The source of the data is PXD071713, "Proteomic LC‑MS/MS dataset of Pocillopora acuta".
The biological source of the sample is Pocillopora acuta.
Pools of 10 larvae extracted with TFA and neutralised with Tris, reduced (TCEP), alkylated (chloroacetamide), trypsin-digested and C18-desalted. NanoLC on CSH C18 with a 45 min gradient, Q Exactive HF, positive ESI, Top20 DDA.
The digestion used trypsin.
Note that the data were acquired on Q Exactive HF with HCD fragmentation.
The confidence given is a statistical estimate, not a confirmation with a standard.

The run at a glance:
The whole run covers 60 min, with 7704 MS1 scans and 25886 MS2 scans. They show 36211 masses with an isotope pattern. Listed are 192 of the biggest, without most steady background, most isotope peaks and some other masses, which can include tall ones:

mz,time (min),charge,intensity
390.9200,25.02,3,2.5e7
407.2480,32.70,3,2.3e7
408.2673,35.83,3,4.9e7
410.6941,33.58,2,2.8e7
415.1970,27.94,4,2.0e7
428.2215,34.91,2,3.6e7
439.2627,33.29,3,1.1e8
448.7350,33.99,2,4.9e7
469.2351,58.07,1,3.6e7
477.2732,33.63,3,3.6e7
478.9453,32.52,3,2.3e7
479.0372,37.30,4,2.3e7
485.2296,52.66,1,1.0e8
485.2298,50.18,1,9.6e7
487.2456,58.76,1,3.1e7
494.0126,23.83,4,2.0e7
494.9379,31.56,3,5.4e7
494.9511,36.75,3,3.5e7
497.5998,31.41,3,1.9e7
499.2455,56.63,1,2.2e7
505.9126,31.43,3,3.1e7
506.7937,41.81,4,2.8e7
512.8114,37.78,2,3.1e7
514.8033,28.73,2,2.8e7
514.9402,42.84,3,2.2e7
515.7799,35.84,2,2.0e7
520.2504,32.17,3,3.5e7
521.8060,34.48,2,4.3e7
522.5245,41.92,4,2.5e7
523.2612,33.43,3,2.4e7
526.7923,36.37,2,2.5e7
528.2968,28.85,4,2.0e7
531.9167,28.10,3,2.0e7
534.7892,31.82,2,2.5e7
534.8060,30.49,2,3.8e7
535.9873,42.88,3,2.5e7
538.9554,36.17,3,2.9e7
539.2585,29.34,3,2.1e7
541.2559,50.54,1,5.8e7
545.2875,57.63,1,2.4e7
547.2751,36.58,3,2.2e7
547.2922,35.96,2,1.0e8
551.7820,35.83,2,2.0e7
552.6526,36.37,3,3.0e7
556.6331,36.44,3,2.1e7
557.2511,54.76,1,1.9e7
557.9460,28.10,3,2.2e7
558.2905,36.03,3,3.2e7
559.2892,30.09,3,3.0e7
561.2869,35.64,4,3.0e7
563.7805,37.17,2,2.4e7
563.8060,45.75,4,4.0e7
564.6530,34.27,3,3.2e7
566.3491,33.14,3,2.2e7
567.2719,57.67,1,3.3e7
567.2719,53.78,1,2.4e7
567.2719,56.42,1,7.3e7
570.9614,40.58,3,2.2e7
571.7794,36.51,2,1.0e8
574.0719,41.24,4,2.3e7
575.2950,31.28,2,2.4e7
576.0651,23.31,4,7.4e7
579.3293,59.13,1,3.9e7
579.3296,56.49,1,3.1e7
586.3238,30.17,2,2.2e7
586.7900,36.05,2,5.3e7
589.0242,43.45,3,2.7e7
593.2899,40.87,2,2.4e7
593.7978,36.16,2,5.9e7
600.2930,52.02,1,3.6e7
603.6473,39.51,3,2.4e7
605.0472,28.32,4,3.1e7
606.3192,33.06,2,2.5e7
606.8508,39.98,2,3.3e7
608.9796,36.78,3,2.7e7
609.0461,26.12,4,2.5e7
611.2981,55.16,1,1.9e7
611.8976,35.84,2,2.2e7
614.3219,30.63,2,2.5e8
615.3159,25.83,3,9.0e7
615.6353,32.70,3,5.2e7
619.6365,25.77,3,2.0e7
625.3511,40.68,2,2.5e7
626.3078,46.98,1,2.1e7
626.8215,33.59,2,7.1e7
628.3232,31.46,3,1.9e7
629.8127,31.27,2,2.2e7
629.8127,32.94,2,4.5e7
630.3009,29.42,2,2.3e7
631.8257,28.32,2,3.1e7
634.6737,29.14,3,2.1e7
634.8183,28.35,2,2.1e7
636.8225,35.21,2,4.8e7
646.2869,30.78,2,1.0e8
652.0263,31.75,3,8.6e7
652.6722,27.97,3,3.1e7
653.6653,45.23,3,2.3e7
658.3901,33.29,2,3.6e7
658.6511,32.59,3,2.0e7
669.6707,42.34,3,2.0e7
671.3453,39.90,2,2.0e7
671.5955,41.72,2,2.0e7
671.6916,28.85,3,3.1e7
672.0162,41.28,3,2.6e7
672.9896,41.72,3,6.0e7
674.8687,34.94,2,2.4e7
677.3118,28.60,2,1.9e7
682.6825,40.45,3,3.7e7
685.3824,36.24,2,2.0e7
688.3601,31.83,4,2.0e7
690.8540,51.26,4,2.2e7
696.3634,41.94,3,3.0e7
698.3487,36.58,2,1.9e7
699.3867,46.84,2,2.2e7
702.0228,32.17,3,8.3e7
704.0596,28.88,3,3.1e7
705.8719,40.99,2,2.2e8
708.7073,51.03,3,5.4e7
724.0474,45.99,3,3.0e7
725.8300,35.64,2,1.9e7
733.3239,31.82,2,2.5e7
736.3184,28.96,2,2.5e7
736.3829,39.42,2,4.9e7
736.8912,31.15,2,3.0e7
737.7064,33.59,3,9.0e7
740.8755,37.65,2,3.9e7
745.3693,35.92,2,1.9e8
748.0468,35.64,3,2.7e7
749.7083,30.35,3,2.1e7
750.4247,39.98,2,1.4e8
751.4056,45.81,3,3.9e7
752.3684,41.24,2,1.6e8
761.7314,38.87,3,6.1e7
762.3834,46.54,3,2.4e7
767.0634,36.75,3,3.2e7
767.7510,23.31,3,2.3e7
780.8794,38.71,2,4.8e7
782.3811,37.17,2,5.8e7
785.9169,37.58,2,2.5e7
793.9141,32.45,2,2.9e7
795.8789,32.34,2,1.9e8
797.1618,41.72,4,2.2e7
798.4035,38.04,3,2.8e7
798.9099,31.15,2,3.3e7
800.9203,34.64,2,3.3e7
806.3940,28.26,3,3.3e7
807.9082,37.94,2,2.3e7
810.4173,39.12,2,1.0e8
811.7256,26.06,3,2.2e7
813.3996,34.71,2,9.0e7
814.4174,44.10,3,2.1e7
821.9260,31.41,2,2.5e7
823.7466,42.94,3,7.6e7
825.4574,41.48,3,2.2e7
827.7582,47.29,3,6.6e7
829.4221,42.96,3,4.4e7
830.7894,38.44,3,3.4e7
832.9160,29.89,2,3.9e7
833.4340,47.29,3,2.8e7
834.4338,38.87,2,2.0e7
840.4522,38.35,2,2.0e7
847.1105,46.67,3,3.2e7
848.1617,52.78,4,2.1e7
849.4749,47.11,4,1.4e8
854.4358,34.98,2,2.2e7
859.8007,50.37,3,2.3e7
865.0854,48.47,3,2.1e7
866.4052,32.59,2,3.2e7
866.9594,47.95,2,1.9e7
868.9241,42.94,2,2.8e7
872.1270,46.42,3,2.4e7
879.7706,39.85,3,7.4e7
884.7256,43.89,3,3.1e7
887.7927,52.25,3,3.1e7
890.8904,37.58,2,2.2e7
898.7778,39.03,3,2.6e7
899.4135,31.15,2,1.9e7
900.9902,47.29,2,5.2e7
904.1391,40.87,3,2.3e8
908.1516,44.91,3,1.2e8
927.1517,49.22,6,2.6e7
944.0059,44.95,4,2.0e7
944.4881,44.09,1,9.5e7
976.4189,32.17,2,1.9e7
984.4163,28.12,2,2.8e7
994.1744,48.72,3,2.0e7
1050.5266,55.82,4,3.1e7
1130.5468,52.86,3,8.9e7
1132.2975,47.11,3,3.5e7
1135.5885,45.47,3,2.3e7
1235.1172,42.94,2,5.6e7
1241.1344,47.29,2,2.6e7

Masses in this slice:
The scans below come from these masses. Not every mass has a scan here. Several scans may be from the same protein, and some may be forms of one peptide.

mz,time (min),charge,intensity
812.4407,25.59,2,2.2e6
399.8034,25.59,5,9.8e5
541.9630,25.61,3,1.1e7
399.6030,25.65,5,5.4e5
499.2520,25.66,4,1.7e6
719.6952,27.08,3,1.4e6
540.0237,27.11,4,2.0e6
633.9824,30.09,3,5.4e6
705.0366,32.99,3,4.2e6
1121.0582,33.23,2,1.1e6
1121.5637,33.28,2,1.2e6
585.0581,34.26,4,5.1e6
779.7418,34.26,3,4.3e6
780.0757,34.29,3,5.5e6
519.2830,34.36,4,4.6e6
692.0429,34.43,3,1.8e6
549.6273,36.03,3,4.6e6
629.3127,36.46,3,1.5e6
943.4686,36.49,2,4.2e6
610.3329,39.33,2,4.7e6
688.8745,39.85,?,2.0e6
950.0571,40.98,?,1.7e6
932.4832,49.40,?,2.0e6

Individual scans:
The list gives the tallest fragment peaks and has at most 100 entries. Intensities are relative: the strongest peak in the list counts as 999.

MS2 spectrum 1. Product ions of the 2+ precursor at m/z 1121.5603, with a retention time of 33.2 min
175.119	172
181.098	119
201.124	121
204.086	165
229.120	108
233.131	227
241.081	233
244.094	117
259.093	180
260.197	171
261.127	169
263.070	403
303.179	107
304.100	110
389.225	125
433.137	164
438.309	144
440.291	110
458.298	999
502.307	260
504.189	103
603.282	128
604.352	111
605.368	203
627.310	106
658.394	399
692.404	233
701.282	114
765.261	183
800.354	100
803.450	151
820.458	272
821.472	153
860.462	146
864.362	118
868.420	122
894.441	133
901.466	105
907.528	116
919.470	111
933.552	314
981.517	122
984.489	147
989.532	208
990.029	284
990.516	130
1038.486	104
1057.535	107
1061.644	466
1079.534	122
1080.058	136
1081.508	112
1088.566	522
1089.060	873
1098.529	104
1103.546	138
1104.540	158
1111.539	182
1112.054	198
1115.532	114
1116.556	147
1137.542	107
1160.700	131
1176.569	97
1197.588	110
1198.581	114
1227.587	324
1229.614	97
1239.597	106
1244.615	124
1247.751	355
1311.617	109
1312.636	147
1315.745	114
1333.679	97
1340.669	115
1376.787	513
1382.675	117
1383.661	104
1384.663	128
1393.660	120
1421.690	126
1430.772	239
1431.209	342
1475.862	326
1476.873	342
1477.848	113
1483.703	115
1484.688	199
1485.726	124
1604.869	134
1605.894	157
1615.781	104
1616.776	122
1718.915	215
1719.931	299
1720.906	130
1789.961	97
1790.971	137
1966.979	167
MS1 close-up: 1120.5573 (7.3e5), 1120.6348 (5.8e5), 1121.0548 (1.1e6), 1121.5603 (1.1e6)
Assignment: M[Oxidation]DSTANEVESVKIQSFPTLK with an M+2 precursor
Certainty: high
Source protein: Protein disulfide-isomerase (PMEA_00017996, A0AAU9X5N8, Pocillopora meandrina)
What each peak is: {"y4": 458.298, "prec-CH4SO++ isotope": 1089.060, "prec-CH4SO++": 1088.566, "y12": 1376.787, "y9": 1061.644, "b2": 263.070, "y11": 1247.751, "y13 isotope": 1476.873, "y13": 1475.862, "y8": 933.552, "y15 isotope": 1719.931, "y18++ isotope": 990.029, "y7": 820.458, "y6": 692.404, "y15": 1718.915, "y18++": 989.532, "y5": 605.368, "prec-NH3++": 1112.054, "b7": 765.261, "prec-H2O++": 1111.539, "y2": 260.197, "b4-H2O": 433.137, "y16 isotope": 1790.971, "y14": 1604.869, "y10": 1160.700, "y4-H2O": 440.291, "b19-H2O++": 1038.486, "y16": 1789.961}

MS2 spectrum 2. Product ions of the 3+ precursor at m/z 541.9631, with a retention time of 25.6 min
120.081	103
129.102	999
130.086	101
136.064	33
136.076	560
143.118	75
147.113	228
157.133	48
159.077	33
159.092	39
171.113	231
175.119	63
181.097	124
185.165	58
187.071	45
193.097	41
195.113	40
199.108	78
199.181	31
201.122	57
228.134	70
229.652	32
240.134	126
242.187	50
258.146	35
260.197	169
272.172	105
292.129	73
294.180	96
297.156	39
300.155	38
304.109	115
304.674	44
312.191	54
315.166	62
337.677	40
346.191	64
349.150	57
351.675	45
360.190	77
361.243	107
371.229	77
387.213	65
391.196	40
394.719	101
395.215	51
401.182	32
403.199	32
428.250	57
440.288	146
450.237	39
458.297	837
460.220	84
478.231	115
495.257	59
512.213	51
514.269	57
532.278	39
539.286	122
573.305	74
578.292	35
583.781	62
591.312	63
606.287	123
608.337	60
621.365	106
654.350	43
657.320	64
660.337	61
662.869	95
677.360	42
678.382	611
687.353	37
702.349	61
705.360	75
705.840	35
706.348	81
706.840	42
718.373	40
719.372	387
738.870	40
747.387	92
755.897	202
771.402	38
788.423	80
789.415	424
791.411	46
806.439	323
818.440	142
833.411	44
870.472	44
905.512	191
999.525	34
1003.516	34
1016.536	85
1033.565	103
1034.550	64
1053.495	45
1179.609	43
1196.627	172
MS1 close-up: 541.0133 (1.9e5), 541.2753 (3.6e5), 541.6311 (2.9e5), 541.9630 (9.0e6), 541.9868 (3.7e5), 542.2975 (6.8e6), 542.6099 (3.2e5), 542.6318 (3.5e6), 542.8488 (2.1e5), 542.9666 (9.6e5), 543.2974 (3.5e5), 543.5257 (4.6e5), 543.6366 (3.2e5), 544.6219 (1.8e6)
Assignment: LGEKYQVQGYPTLK
Certainty: high
Source protein: Protein disulfide-isomerase (PMEA_00017996, A0AAU9X5N8, Pocillopora meandrina)
What each peak is: {"y1-H2O": 129.102, "y4": 458.297, "y6": 678.382, "immonium Y": 136.076, "y7-NH3": 789.415, "b6": 719.372, "y7": 806.439, "b2": 171.113, "y1": 147.113, "y13++": 755.897, "y8": 905.512, "y10": 1196.627, "y2": 260.197, "y4-H2O": 440.288, "b7": 818.440, "int. EK-H2O": 240.134, "int. PT-H2O": 181.097, "int. GEKY": 478.231, "y3": 361.243, "y5": 621.365, "y9": 1033.565, "y7-H2O++": 394.719, "y1-NH3": 130.086, "int. PTL-H2O": 294.180, "y11++": 662.869, "y13-NH3++": 747.387, "y9-NH3": 1016.536, "y7-H2O": 788.423, "int. PT": 199.108, "b6++": 360.190, "a2": 143.118, "b5-H2O": 573.305, "int. YQ": 292.129, "int. QV": 228.134, "b5": 591.312, "int. GEK": 315.166, "b6-NH3": 702.349, "int. QGY": 349.150, "b4": 428.250, "int. PTL": 312.191, "y7-NH3++": 395.215, "y2-H2O": 242.187, "b6-NH3++": 351.675, "int. GE": 187.071, "y11-NH3++": 654.350, "y10-NH3": 1179.609, "int. YQV": 391.196, "int. GEK-H2O": 297.156, "b3": 300.155, "int. EK": 258.146, "b9": 1003.516, "int. GE-CO": 159.077, "y4++": 229.652}

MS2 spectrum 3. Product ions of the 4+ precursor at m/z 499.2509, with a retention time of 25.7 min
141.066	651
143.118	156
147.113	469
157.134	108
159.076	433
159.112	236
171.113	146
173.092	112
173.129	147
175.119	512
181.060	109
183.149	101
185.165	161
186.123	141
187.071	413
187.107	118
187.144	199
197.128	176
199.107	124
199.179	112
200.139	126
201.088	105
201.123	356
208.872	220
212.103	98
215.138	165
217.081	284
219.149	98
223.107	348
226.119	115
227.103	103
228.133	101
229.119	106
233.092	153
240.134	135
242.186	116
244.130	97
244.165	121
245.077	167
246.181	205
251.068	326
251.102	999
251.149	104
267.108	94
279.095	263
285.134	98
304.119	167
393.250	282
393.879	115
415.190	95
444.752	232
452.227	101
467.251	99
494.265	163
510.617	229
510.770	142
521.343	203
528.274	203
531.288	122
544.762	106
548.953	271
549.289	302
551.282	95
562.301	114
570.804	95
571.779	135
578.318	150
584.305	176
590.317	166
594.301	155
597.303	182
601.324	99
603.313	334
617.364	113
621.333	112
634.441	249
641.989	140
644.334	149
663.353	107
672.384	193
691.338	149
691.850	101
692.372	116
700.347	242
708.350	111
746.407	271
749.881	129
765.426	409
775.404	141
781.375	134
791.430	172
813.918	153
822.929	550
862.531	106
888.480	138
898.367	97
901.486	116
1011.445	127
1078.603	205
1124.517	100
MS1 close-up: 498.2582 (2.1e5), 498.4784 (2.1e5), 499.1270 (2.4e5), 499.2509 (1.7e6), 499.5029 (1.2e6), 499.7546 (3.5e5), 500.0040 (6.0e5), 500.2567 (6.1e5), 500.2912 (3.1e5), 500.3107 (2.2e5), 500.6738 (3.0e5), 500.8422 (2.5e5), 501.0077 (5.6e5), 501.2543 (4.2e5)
Assignment: ADYDGEHKSEDIIKFVK
Certainty: high
Source protein: Protein disulfide-isomerase (PMEA_00017996, A0AAU9X5N8, Pocillopora meandrina)
What each peak is: {"y14++": 822.929, "y1": 147.113, "a2": 159.076, "b2": 187.071, "y13++": 765.426, "y15+++": 603.313, "y14+++ isotope": 549.289, "y3": 393.250, "y14+++": 548.953, "y13+++": 510.617, "y2": 246.181, "y9": 1078.603, "y4": 521.343, "y11++": 672.384, "y3++": 197.128, "y14-H2O++": 813.918, "y9-NH3++": 531.288, "y7": 862.531, "int. GEHK": 452.227, "b8-H2O": 898.367}

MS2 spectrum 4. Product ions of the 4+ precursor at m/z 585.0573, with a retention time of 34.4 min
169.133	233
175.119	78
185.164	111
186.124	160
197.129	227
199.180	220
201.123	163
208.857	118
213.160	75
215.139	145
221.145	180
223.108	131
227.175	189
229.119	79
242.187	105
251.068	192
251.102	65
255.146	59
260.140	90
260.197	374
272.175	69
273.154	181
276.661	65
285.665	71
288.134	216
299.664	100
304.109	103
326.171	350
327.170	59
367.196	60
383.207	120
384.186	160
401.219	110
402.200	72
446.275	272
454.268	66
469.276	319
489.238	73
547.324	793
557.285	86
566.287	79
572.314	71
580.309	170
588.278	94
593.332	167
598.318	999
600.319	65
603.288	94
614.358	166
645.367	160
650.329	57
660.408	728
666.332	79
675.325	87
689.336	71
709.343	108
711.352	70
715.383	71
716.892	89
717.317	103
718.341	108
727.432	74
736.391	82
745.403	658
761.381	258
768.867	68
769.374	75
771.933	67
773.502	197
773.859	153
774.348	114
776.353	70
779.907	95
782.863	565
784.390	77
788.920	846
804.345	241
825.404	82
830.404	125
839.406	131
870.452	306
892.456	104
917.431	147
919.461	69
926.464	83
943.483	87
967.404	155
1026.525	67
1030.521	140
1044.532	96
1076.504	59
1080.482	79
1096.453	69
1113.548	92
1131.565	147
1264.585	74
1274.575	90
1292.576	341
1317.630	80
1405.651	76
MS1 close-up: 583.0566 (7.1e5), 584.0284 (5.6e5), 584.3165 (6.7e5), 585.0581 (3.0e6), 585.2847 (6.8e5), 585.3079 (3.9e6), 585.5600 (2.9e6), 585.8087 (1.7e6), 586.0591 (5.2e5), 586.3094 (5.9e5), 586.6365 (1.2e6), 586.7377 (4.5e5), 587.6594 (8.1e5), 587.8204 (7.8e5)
Assignment: SGKPVEYSGGRTESEIITWLK
Certainty: high
Source protein: Protein disulfide-isomerase (PMEA_00017996, A0AAU9X5N8, Pocillopora meandrina)
What each peak is: {"b6": 598.318, "y14++": 788.920, "y4": 547.324, "y5": 660.408, "y13++": 745.403, "b15++": 782.863, "y2": 260.197, "int. PVE": 326.171, "b5": 469.276, "y15++": 870.452, "y3": 446.275, "b7": 761.381, "int. PV-CO": 169.133, "int. PV": 197.129, "int. II-CO": 199.180, "int. TW": 288.134, "int. II": 227.175, "b3": 273.154, "b6-H2O": 580.309, "int. VE-CO": 201.123, "int. GK": 186.124, "b15-H2O++": 773.859, "int. IT": 215.139, "b16++": 839.406, "int. YS-CO": 223.108, "b8-H2O": 830.404, "int. ITW-H2O": 383.207, "b15-NH3++": 774.348, "int. ITW": 401.219, "b14++": 718.341, "b14-H2O++": 709.343, "y2-H2O": 242.187, "b6++": 299.664, "y14-H2O++": 779.907, "int. TW-CO": 260.140, "y12++": 716.892, "y16-NH3++": 926.464, "y13-H2O++": 736.391, "int. VE": 229.119, "int. KPVE": 454.268, "int. YS": 251.102, "b3-H2O": 255.146}

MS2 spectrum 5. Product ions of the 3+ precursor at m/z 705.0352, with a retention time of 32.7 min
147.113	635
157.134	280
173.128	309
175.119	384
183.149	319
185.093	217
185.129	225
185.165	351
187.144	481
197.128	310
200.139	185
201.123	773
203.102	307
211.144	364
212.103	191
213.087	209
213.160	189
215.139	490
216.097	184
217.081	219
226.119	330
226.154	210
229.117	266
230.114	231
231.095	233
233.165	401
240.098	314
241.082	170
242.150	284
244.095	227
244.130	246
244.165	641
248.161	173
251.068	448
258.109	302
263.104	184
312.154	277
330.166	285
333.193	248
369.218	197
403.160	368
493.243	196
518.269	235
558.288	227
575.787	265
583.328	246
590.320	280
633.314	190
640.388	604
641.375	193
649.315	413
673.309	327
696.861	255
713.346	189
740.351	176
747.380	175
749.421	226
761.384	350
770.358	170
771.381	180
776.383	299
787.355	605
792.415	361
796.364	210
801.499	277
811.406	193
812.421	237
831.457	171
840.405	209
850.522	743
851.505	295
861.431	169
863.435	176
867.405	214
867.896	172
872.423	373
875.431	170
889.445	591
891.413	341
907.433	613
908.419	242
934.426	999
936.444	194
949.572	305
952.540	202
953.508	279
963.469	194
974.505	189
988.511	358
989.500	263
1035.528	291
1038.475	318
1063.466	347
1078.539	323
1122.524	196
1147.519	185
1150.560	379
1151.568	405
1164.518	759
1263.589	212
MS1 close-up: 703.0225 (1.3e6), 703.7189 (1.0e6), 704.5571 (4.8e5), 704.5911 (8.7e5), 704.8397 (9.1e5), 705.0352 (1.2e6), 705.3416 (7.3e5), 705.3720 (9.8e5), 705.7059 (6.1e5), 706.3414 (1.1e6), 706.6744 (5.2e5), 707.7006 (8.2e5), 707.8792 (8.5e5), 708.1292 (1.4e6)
Assignment: VKGNQLPLVTEFNDENAPK
Certainty: high
Source protein: Protein disulfide-isomerase (PMEA_00017996, A0AAU9X5N8, Pocillopora meandrina)
What each peak is: {"y8": 934.426, "y10": 1164.518, "b8": 850.522, "y2": 244.165, "y1": 147.113, "y7": 787.355, "b2-NH3": 211.144, "y9": 1063.466, "y6": 673.309, "b9": 949.572, "int. VTE": 330.166, "int. VTE-H2O": 312.154, "y5": 558.288, "y11": 1263.589, "y2-H2O": 226.154, "b7++": 369.218}

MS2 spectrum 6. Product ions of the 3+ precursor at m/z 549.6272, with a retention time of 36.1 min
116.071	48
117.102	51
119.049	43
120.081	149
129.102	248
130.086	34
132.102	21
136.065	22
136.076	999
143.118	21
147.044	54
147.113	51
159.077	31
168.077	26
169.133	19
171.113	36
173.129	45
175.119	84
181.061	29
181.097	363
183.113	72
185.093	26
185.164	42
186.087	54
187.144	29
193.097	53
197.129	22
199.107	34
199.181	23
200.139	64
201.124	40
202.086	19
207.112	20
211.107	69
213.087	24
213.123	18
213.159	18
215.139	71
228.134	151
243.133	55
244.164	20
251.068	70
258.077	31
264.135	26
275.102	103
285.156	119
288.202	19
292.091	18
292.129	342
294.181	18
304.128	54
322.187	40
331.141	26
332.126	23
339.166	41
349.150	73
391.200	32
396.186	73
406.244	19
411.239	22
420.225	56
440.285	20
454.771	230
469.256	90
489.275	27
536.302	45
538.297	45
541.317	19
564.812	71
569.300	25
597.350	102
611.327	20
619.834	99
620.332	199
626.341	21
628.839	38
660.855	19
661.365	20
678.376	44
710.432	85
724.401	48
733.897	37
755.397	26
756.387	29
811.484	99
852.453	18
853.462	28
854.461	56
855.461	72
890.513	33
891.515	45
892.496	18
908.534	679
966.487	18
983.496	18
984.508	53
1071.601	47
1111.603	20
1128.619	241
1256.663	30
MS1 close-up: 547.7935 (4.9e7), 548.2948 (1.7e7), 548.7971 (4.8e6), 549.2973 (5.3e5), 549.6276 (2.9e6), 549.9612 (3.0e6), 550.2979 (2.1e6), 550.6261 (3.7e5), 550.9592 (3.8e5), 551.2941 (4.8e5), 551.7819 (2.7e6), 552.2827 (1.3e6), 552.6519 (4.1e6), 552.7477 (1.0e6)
Assignment: YQVQGYPTLKFFR
Certainty: high
Source protein: Protein disulfide-isomerase (PMEA_00017996, A0AAU9X5N8, Pocillopora meandrina)
What each peak is: {"immonium Y": 136.076, "y7": 908.534, "int. PT-H2O": 181.097, "b2": 292.129, "y9": 1128.619, "y7++": 454.771, "y10-NH3++": 620.332, "int. QV": 228.134, "immonium F": 120.081, "int. VQG": 285.156, "b2-NH3": 275.102, "y4": 597.350, "y10-H2O++": 619.834, "y6": 811.484, "y3": 469.256, "y5": 710.432, "y1": 175.119, "int. QGY": 349.150, "int. TL": 215.139, "y9++": 564.812, "int. QV-CO": 200.139, "int. QG": 186.087, "y8": 1071.601, "y8++": 536.302, "y7-NH3": 891.515, "y11++": 678.376, "y2": 322.187, "y10++": 628.839, "y12-NH3++": 733.897, "int. PT-CO": 171.113, "int. PT": 199.107, "b3": 391.200, "int. TL-CO": 187.144, "a2": 264.135, "int. TL-H2O": 197.129, "int. PTLK": 440.285, "y6++": 406.244}

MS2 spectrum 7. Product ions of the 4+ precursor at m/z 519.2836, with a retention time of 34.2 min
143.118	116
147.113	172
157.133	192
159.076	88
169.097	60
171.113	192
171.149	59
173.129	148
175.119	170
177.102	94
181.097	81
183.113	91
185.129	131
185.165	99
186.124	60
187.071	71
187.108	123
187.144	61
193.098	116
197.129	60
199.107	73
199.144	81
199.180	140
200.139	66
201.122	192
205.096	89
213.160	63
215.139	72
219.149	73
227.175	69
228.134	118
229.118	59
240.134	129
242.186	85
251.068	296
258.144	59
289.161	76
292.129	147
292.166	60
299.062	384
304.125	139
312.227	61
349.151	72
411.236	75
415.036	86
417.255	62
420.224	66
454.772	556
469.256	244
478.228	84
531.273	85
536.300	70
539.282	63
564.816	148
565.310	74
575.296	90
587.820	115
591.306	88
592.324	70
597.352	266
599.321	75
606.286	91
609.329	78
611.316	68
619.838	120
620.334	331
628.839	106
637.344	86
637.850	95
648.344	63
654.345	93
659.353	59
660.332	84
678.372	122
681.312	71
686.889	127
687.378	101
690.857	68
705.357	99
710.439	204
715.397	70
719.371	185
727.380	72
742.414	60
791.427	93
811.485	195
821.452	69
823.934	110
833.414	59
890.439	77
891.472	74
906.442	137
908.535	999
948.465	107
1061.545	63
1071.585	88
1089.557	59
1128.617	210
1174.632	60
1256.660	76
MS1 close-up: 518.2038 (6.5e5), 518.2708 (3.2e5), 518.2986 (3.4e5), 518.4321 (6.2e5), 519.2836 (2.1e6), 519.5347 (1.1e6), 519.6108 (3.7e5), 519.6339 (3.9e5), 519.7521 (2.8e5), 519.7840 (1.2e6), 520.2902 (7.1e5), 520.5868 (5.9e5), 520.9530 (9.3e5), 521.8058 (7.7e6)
Against scan 6, the neutral mass is about 427.25 Da heavier. Recurring here: that scan's y7, y7++, y8, y8++, y9, y9++, y10++ and y11++. Moved by the same mass: that scan's b2 to 719.371 (b6 here).
Assignment: LGEKYQVQGYPTLKFFR
Certainty: high
Source protein: Protein disulfide-isomerase (PMEA_00017996, A0AAU9X5N8, Pocillopora meandrina)
What each peak is: {"y7": 908.535, "y7++": 454.772, "y10-NH3++": 620.334, "y4": 597.352, "y3": 469.256, "y9": 1128.617, "y5": 710.439, "y6": 811.485, "b2": 171.113, "b6": 719.371, "y1": 175.119, "y9++": 564.816, "int. YQ": 292.129, "int. EK-H2O": 240.134, "y11++": 678.372, "y10-H2O++": 619.838, "int. QV": 228.134, "a2": 143.118, "y13++": 823.934, "y10++": 628.839, "y16+++": 654.345, "b5": 591.306, "int. GE-CO": 159.076, "y8": 1071.585, "int. LK": 242.186, "int. GEKY": 478.228, "int. PT-H2O": 181.097, "y10": 1256.660, "int. PT": 199.107, "int. QGY": 349.151, "int. TL": 215.139, "int. GE": 187.071, "y8++": 536.300, "y14+++": 592.324, "int. KYQ": 420.224, "int. QV-CO": 200.139, "int. TL-CO": 187.144, "y12++": 742.414, "int. KY": 292.166, "int. TL-H2O": 197.129, "int. EK": 258.144}

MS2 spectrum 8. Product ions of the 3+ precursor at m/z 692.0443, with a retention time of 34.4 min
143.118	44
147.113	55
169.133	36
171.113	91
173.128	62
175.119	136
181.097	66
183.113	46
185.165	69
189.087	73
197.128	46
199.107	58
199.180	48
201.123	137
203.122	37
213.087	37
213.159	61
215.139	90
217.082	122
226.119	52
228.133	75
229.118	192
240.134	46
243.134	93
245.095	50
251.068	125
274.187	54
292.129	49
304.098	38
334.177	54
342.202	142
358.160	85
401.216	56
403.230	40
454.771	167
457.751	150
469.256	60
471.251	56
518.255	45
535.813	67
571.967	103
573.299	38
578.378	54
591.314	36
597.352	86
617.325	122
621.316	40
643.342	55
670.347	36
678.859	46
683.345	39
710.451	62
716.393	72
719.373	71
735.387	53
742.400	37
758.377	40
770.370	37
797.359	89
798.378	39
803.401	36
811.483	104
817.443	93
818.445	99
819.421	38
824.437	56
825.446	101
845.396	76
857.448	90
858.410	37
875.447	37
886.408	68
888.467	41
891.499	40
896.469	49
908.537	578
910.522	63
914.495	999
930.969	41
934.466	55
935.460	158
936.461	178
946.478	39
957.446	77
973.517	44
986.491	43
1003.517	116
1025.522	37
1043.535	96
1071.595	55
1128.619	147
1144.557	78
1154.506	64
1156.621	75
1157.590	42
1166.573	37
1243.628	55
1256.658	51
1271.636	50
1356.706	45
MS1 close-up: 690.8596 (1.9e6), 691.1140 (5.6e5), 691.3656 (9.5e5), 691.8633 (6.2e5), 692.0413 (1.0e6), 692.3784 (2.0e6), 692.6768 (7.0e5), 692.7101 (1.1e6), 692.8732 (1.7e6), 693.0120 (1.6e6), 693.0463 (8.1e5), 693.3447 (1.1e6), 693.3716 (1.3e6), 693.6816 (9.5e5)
Same neutral mass as scan 7, at another charge and at about the same time. The peaks in common include that scan's y3, y4, y6, y7, y7++, y8, y9 and y12++.
Assignment: LGEKYQVQGYPTLKFFR
Certainty: high
Source protein: Protein disulfide-isomerase (PMEA_00017996, A0AAU9X5N8, Pocillopora meandrina)
What each peak is: {"y7": 908.537, "y7++": 454.771, "y9": 1128.619, "y1": 175.119, "b9": 1003.517, "y6": 811.483, "b7": 818.445, "b2": 171.113, "y4": 597.352, "b6": 719.373, "y3": 469.256, "y8": 1071.595, "a2": 143.118, "b9-NH3": 986.491, "b5-H2O": 573.299, "y12++": 742.400, "b10": 1166.573, "b5": 591.314}

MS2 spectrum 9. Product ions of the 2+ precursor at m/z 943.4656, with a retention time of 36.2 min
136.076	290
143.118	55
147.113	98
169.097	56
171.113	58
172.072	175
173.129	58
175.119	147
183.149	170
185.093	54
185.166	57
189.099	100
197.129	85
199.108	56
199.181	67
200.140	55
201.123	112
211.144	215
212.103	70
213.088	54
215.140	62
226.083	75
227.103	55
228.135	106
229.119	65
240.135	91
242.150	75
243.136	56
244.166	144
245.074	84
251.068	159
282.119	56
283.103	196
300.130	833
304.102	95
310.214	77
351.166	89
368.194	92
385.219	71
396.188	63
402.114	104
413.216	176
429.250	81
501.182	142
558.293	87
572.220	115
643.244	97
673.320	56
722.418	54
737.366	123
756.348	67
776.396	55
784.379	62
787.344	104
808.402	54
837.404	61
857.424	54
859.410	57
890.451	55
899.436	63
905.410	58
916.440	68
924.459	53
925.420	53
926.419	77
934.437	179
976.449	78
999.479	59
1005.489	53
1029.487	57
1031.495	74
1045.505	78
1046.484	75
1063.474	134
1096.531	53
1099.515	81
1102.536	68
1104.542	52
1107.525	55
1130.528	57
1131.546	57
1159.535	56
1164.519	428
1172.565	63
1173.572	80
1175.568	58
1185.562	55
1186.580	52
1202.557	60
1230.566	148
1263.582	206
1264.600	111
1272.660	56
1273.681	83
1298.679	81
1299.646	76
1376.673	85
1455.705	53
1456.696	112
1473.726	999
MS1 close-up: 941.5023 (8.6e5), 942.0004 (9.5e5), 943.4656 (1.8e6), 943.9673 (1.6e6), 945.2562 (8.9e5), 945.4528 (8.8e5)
Relative to scan 5, this peptide measures about 227.17 Da lighter. Recurring here: scan 5's y2, y5, y6, y7, y8, y9, y10 and y11. Moved by the same mass: that scan's b9 to 722.418 (b7 here).
Assignment: GNQLPLVTEFNDENAPK
Certainty: high
Source protein: Protein disulfide-isomerase (PMEA_00017996, A0AAU9X5N8, Pocillopora meandrina)
What each peak is: {"y13": 1473.726, "b3": 300.130, "y10": 1164.519, "int. LP": 211.144, "y11": 1263.582, "b3-NH3": 283.103, "y8": 934.437, "b4": 413.216, "b2": 172.072, "int. LP-CO": 183.149, "y2": 244.166, "y9": 1063.474, "y13++": 737.366, "y13-NH3": 1456.696, "int. VT": 201.123, "y7": 787.344, "y1": 147.113, "y5": 558.293, "y12": 1376.673, "y4": 429.250, "int. PLV": 310.214, "int. QL": 242.150, "a4": 385.219, "b4-NH3": 396.188, "int. VT-CO": 173.129, "y6": 673.320, "b3-H2O": 282.119, "int. AP": 169.097, "b7": 722.418, "y13-H2O": 1455.705}

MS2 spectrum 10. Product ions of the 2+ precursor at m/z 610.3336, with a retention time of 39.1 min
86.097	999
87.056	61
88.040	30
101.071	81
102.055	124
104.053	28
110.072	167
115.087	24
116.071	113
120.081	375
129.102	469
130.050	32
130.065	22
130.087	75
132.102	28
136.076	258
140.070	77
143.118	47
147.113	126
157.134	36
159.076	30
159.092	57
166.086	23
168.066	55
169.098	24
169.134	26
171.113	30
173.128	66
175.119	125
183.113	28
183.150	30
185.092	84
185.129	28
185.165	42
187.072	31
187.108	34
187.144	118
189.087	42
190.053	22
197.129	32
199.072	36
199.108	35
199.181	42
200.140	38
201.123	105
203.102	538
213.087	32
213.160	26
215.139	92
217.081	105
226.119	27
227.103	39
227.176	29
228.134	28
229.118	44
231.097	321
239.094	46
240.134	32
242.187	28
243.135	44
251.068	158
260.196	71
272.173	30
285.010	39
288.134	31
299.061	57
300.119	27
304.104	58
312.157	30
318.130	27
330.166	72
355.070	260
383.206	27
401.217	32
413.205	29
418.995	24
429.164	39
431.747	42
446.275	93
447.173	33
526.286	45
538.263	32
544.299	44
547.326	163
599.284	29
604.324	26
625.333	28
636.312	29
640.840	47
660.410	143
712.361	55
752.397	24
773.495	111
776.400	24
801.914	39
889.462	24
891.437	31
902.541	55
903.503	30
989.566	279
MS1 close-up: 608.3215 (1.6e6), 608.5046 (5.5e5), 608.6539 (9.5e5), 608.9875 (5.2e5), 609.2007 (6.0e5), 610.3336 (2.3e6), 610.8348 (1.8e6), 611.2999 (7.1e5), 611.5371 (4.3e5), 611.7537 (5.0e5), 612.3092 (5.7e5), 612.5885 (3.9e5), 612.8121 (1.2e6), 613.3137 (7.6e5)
Against scan 4, the neutral mass is about 1117.55 Da lighter. Recurring here: that scan's y2, y3, y4 and y5.
Assignment: TESEIITWLK
Certainty: high
Source protein: Protein disulfide-isomerase (PMEA_00017996, A0AAU9X5N8, Pocillopora meandrina)
What each peak is: {"immonium L/I": 86.097, "a2": 203.102, "y1-H2O": 129.102, "b2": 231.097, "y8": 989.566, "y4": 547.326, "y5": 660.410, "y1": 147.113, "immonium E": 102.055, "y6": 773.495, "y3": 446.275, "y1-NH3": 130.087, "int. SEI": 330.166, "y2": 260.196, "immonium W": 159.092, "y7": 902.541, "b4-H2O": 429.164, "b4": 447.173, "int. ITW": 401.217, "b2-H2O": 213.087, "int. SEI-H2O": 312.157, "y2-H2O": 242.187, "b3": 318.130, "int. ITW-H2O": 383.206, "b3-H2O": 300.119}

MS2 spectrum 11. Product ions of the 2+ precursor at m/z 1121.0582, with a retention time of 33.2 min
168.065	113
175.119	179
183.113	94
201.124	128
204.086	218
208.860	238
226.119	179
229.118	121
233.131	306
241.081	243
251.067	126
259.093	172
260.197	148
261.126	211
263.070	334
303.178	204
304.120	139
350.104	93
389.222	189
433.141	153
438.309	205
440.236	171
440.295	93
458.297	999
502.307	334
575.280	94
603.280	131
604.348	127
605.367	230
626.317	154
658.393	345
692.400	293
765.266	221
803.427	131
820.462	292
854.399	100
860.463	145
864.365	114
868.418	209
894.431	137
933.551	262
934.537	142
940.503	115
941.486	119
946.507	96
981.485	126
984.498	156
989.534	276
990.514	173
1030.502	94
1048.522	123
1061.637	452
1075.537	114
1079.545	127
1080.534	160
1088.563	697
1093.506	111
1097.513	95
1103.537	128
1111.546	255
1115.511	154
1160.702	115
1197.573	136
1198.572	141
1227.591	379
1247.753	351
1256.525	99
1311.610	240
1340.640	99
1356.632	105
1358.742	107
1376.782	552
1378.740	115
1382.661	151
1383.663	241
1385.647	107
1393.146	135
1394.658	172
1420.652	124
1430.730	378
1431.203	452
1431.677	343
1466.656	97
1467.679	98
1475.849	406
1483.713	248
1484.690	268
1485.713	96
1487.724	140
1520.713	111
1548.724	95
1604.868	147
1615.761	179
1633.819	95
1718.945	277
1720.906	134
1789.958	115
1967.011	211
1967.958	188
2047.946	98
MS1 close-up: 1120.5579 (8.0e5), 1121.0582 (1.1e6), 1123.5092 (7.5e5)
Assignment: M[Oxidation]DSTANEVESVKIQSFPTLK with an M+1 precursor
Certainty: high
Source protein: Protein disulfide-isomerase (PMEA_00017996, A0AAU9X5N8, Pocillopora meandrina)
What each peak is: {"y4": 458.297, "prec-CH4SO++": 1088.563, "y12": 1376.782, "y9": 1061.637, "y13": 1475.849, "y11": 1247.753, "b2": 263.070, "y6": 692.400, "y7": 820.462, "y15": 1718.945, "y18++": 989.534, "y8": 933.551, "prec-H2O++": 1111.546, "y5": 605.367, "b7": 765.266, "b4-H2O": 433.141, "y2": 260.197, "y14": 1604.868, "y7-NH3": 803.427, "b13": 1420.652, "y10": 1160.702, "y16": 1789.958, "y12-H2O": 1358.742, "b14": 1548.724, "y4-H2O": 440.295, "b3": 350.104}

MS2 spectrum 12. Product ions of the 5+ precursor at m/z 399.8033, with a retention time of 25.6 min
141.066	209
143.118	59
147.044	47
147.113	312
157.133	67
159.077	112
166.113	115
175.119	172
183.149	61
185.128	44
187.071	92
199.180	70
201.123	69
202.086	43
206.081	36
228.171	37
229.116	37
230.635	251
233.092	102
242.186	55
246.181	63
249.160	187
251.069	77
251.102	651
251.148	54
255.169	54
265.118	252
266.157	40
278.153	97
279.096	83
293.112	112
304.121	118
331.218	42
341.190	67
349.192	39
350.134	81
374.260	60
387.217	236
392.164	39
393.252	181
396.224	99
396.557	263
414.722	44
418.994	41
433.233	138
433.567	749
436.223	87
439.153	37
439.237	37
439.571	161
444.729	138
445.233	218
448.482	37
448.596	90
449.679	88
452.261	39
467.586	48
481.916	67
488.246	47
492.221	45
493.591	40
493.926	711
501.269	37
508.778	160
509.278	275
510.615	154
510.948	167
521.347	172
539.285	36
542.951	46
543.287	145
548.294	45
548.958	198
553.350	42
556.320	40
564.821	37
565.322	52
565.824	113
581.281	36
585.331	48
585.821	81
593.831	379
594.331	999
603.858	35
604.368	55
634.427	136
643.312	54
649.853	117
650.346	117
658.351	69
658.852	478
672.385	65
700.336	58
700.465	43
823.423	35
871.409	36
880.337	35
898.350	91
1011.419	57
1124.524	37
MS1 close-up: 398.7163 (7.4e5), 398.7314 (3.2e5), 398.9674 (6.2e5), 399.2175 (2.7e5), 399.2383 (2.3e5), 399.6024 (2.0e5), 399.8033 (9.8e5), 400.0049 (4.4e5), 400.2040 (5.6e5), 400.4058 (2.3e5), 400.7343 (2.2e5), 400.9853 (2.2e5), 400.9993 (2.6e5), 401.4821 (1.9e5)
Assignment: ADYDGEHKSEDIIKFVK with an M+1 precursor
Certainty: fairly high
Source protein: Protein disulfide-isomerase (PMEA_00017996, A0AAU9X5N8, Pocillopora meandrina)
What each peak is: {"y1": 147.113, "y14+++": 548.958, "y3": 393.252, "y4": 521.347, "y13+++ isotope": 510.948, "y13+++": 510.615, "y5": 634.427, "a2": 159.077, "b2": 187.071, "y11+++": 448.596, "b3": 350.134, "y11++": 672.385, "y2": 246.181, "y6++": 374.260, "y2-H2O": 228.171, "y10++": 603.858}

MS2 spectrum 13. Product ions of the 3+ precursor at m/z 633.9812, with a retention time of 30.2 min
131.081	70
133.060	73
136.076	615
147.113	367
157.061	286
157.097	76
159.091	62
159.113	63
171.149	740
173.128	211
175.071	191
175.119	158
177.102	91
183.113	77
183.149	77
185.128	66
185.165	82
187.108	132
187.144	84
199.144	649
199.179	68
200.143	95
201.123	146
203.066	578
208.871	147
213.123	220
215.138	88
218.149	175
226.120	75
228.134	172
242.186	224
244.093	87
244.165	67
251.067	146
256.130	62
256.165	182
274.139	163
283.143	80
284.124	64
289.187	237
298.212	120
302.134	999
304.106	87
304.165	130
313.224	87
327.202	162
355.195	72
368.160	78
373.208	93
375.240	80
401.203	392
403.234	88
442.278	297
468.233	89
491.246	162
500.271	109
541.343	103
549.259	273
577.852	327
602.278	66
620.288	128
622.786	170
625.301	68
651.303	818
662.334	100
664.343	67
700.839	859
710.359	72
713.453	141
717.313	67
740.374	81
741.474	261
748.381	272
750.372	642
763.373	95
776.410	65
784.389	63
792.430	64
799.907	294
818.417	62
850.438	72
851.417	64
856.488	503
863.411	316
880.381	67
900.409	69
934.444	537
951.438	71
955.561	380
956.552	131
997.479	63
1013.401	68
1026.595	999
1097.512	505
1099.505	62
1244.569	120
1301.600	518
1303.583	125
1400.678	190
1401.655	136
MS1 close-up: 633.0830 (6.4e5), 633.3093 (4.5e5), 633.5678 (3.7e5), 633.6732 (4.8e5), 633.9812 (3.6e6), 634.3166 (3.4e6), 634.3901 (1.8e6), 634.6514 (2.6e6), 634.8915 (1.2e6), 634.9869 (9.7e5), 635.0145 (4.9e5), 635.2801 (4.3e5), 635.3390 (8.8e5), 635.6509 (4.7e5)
Assignment: SDVVVVGFYADKESDAAK
Certainty: high
Source protein: Protein disulfide-isomerase (PMEA_00017996, A0AAU9X5N8, Pocillopora meandrina)
What each peak is: {"b3": 302.134, "y13++": 700.839, "y12++": 651.303, "int. VV-CO": 171.149, "int. VV": 199.144, "y14++": 750.372, "immonium Y": 136.076, "b2": 203.066, "y9": 934.444, "y12": 1301.600, "y10": 1097.512, "b4": 401.203, "y1": 147.113, "y8": 863.411, "y15++": 799.907, "y10++": 549.259, "y7": 748.381, "y3": 289.187, "a2": 175.071, "y13": 1400.678, "int. VVG": 256.165, "y2": 218.149, "a3": 274.139, "y5": 491.246, "y2-NH3": 201.123, "int. VGF": 304.165, "y6": 620.288, "int. VVV": 298.212, "y11": 1244.569, "b5": 500.271, "a4": 373.208, "int. VVGF": 403.234, "int. GFY": 368.160, "int. VG": 157.097, "y6-H2O": 602.278, "b3-H2O": 284.124}

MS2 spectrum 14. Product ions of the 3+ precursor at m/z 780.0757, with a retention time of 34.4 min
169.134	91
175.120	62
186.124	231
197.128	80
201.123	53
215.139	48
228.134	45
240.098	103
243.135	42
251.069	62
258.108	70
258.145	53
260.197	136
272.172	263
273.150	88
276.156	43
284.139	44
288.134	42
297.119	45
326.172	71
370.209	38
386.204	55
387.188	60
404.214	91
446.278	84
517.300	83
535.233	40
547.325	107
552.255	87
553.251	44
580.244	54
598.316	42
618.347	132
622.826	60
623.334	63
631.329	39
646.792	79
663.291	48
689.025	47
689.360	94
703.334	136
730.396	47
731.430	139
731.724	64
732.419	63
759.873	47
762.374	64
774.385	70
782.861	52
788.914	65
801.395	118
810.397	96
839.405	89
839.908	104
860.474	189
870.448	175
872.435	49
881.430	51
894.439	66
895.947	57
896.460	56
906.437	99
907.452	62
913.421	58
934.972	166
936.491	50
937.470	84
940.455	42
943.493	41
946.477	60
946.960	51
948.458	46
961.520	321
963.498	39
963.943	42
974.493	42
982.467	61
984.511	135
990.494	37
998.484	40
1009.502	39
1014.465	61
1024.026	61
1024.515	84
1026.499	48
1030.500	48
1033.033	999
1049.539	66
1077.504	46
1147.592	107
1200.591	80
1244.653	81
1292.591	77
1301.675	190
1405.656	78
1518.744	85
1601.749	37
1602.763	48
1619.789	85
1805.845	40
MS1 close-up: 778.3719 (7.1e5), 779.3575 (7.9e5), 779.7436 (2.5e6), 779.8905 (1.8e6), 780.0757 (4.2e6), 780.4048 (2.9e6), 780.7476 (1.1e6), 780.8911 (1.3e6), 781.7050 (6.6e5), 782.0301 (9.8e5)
Assignment: SGKPVEYSGGRTESEIITWLK with an M+1 precursor
Certainty: high
Source protein: Protein disulfide-isomerase (PMEA_00017996, A0AAU9X5N8, Pocillopora meandrina)
What each peak is: {"y18++": 1033.033, "y15++": 870.448, "y16++": 934.972, "y2": 260.197, "y17++": 984.511, "y4": 547.325, "b16++ isotope": 839.908, "y18+++ isotope": 689.360, "b16++": 839.405, "b3": 273.150, "b18-H2O++": 937.470, "y3": 446.278, "y18-NH3++": 1024.515, "int. PVE": 326.172, "y14++": 788.914, "y19+++": 731.724, "y18-H2O++": 1024.026, "b18++": 946.477, "b17++": 895.947, "b15++": 782.861, "b19-H2O++": 1030.500, "y18+++": 689.025, "b6": 598.316, "b4": 370.209}

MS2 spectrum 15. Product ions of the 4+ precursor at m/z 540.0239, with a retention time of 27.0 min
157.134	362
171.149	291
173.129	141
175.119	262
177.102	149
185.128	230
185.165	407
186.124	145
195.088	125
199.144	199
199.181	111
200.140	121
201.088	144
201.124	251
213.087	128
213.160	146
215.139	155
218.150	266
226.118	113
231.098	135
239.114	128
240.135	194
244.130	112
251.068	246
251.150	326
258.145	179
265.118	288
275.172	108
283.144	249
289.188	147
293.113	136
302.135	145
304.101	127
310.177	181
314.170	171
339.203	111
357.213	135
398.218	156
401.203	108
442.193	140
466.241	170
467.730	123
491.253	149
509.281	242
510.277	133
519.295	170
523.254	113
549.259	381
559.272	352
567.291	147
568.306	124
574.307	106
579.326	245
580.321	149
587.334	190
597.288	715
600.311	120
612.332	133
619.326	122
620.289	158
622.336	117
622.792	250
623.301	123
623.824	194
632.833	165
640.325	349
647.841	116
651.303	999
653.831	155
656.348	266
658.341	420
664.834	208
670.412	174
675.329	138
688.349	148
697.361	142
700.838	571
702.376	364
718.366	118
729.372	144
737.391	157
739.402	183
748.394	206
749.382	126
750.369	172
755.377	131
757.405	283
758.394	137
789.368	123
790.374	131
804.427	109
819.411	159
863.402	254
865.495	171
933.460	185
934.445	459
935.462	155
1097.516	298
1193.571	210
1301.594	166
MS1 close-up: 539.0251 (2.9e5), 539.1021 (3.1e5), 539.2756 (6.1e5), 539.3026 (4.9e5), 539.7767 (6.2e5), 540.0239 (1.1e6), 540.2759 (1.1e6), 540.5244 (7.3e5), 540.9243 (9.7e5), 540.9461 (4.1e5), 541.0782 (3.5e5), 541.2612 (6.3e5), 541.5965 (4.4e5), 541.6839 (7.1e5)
Relative to scan 13, this peptide measures about 257.14 Da heavier. Shared peaks include that scan's y8, y9, y10, y10++, y12, y12++, y13++ and y14++. Shifted by that mass: that scan's b3 to 559.272 (b5 here), b4 to 658.341 (b6 here), b5 to 757.405 (b7 here).
Assignment: EKSDVVVVGFYADKESDAAK
Certainty: high
Source protein: Protein disulfide-isomerase (PMEA_00017996, A0AAU9X5N8, Pocillopora meandrina)
What each peak is: {"y12++": 651.303, "y13++": 700.838, "y9": 934.445, "b6": 658.341, "y10++": 549.259, "b5": 559.272, "b6-H2O": 640.325, "y10": 1097.516, "b7": 757.405, "y2": 218.150, "y8": 863.402, "y2-NH3": 201.124, "y11++": 622.792, "y7": 748.394, "b2-H2O": 240.135, "b7-H2O": 739.402, "b2": 258.145, "y14++": 750.369, "int. DVV": 314.170, "y12": 1301.594, "y6": 620.289, "y5": 491.253, "y3": 289.188, "y6-NH3++": 302.135, "b4-H2O": 442.193, "y9++": 467.730, "y2-H2O": 200.140, "b12++": 647.841, "int. SDVV": 401.203}

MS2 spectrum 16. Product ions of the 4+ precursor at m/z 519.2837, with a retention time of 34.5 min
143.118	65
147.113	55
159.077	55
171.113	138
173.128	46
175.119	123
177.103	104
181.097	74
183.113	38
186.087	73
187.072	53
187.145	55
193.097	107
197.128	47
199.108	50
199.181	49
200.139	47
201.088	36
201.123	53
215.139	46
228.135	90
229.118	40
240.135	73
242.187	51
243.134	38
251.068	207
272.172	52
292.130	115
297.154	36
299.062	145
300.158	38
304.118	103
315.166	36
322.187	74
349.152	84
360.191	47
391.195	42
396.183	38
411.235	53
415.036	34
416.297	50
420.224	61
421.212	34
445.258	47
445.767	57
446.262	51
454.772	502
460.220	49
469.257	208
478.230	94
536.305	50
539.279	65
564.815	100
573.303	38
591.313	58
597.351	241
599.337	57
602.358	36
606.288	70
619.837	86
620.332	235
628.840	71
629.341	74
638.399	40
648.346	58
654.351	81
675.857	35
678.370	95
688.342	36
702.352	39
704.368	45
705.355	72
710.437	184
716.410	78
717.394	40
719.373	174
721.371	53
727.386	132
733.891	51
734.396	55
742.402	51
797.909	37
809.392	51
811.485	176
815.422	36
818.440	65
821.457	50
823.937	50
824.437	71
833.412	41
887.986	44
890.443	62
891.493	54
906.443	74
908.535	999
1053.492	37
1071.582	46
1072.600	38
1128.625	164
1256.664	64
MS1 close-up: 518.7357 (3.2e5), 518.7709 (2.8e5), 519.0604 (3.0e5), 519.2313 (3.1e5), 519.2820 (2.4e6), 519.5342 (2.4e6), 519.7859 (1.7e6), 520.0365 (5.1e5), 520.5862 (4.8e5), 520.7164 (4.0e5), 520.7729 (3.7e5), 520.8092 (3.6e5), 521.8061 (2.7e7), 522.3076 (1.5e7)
Same precursor as scan 7 and at about the same time. The peaks in common include that scan's y7++, y8++, y9, y9++, y10++, y12++, y13++ and y16+++.
Assignment: LGEKYQVQGYPTLKFFR
Certainty: high
Source protein: Protein disulfide-isomerase (PMEA_00017996, A0AAU9X5N8, Pocillopora meandrina)
What each peak is: {"y7": 908.535, "y7++": 454.772, "y4": 597.351, "y10-NH3++": 620.332, "y3": 469.257, "y5": 710.437, "y6": 811.485, "b6": 719.373, "y9": 1128.625, "b2": 171.113, "y1": 175.119, "int. YQ": 292.130, "y9++": 564.815, "int. GEKY": 478.230, "int. QV": 228.135, "y10-H2O++": 619.837, "int. QGY": 349.152, "y16+++": 654.351, "y10++ isotope": 629.341, "int. PT-H2O": 181.097, "y2": 322.187, "int. QG": 186.087, "y10++": 628.840, "y13++ isotope": 824.437, "a2": 143.118, "b7": 818.440, "int. KYQ": 420.224, "b5": 591.313, "y7-H2O++": 445.767, "int. GE-CO": 159.077, "int. TL-CO": 187.145, "y12-NH3++ isotope": 734.396, "int. GE": 187.072, "int. LK": 242.187, "y12++": 742.402, "y12-NH3++": 733.891, "y7-NH3++": 446.262, "int. PT": 199.108, "y13++": 823.937, "y8++": 536.305, "int. QV-CO": 200.139, "int. TL-H2O": 197.128, "b6++": 360.191, "int. TL": 215.139, "y14++": 887.986, "int. YQV": 391.195, "b6-NH3": 702.352, "b5-H2O": 573.303, "b3": 300.158, "int. GEK": 315.166, "y13-NH3++": 815.422, "int. GEK-H2O": 297.154, "int. EKY": 421.212}

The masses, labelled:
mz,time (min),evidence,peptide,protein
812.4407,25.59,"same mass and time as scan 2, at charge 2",LGEKYQVQGYPTLK,Protein disulfide-isomerase (A0AAU9X5N8)
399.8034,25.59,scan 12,ADYDGEHKSEDIIKFVK with an M+1 precursor,Protein disulfide-isomerase (A0AAU9X5N8)
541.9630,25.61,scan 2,LGEKYQVQGYPTLK,Protein disulfide-isomerase (A0AAU9X5N8)
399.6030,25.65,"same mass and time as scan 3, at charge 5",ADYDGEHKSEDIIKFVK,Protein disulfide-isomerase (A0AAU9X5N8)
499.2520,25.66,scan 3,ADYDGEHKSEDIIKFVK,Protein disulfide-isomerase (A0AAU9X5N8)
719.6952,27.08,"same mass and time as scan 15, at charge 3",EKSDVVVVGFYADKESDAAK,Protein disulfide-isomerase (A0AAU9X5N8)
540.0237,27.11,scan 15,EKSDVVVVGFYADKESDAAK,Protein disulfide-isomerase (A0AAU9X5N8)
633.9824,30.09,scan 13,SDVVVVGFYADKESDAAK,Protein disulfide-isomerase (A0AAU9X5N8)
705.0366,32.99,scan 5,VKGNQLPLVTEFNDENAPK,Protein disulfide-isomerase (A0AAU9X5N8)
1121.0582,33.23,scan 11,M[Oxidation]DSTANEVESVKIQSFPTLK with an M+1 precursor,Protein disulfide-isomerase (A0AAU9X5N8)
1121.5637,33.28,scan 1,M[Oxidation]DSTANEVESVKIQSFPTLK with an M+2 precursor,Protein disulfide-isomerase (A0AAU9X5N8)
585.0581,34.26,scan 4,SGKPVEYSGGRTESEIITWLK,Protein disulfide-isomerase (A0AAU9X5N8)
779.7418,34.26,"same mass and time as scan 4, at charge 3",SGKPVEYSGGRTESEIITWLK,Protein disulfide-isomerase (A0AAU9X5N8)
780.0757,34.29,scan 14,SGKPVEYSGGRTESEIITWLK with an M+1 precursor,Protein disulfide-isomerase (A0AAU9X5N8)
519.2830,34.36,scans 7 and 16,LGEKYQVQGYPTLKFFR,Protein disulfide-isomerase (A0AAU9X5N8)
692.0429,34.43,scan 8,LGEKYQVQGYPTLKFFR,Protein disulfide-isomerase (A0AAU9X5N8)
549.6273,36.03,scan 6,YQVQGYPTLKFFR,Protein disulfide-isomerase (A0AAU9X5N8)
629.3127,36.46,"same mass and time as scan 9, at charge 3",GNQLPLVTEFNDENAPK,Protein disulfide-isomerase (A0AAU9X5N8)
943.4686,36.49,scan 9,GNQLPLVTEFNDENAPK,Protein disulfide-isomerase (A0AAU9X5N8)
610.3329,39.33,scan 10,TESEIITWLK,Protein disulfide-isomerase (A0AAU9X5N8)
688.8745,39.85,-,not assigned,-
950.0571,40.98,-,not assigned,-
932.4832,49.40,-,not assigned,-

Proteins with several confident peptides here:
- Scans 1, 2, 3, 4, 5, 6, 7, 8, 9, 10, 11, 12, 13, 14, 15 and 16: 11 peptides of Protein disulfide-isomerase (PMEA_00017996, A0AAU9X5N8, Pocillopora meandrina). These scans cover residues 90-127, 148-167, 210-243 and 422-441 of its 520 residues.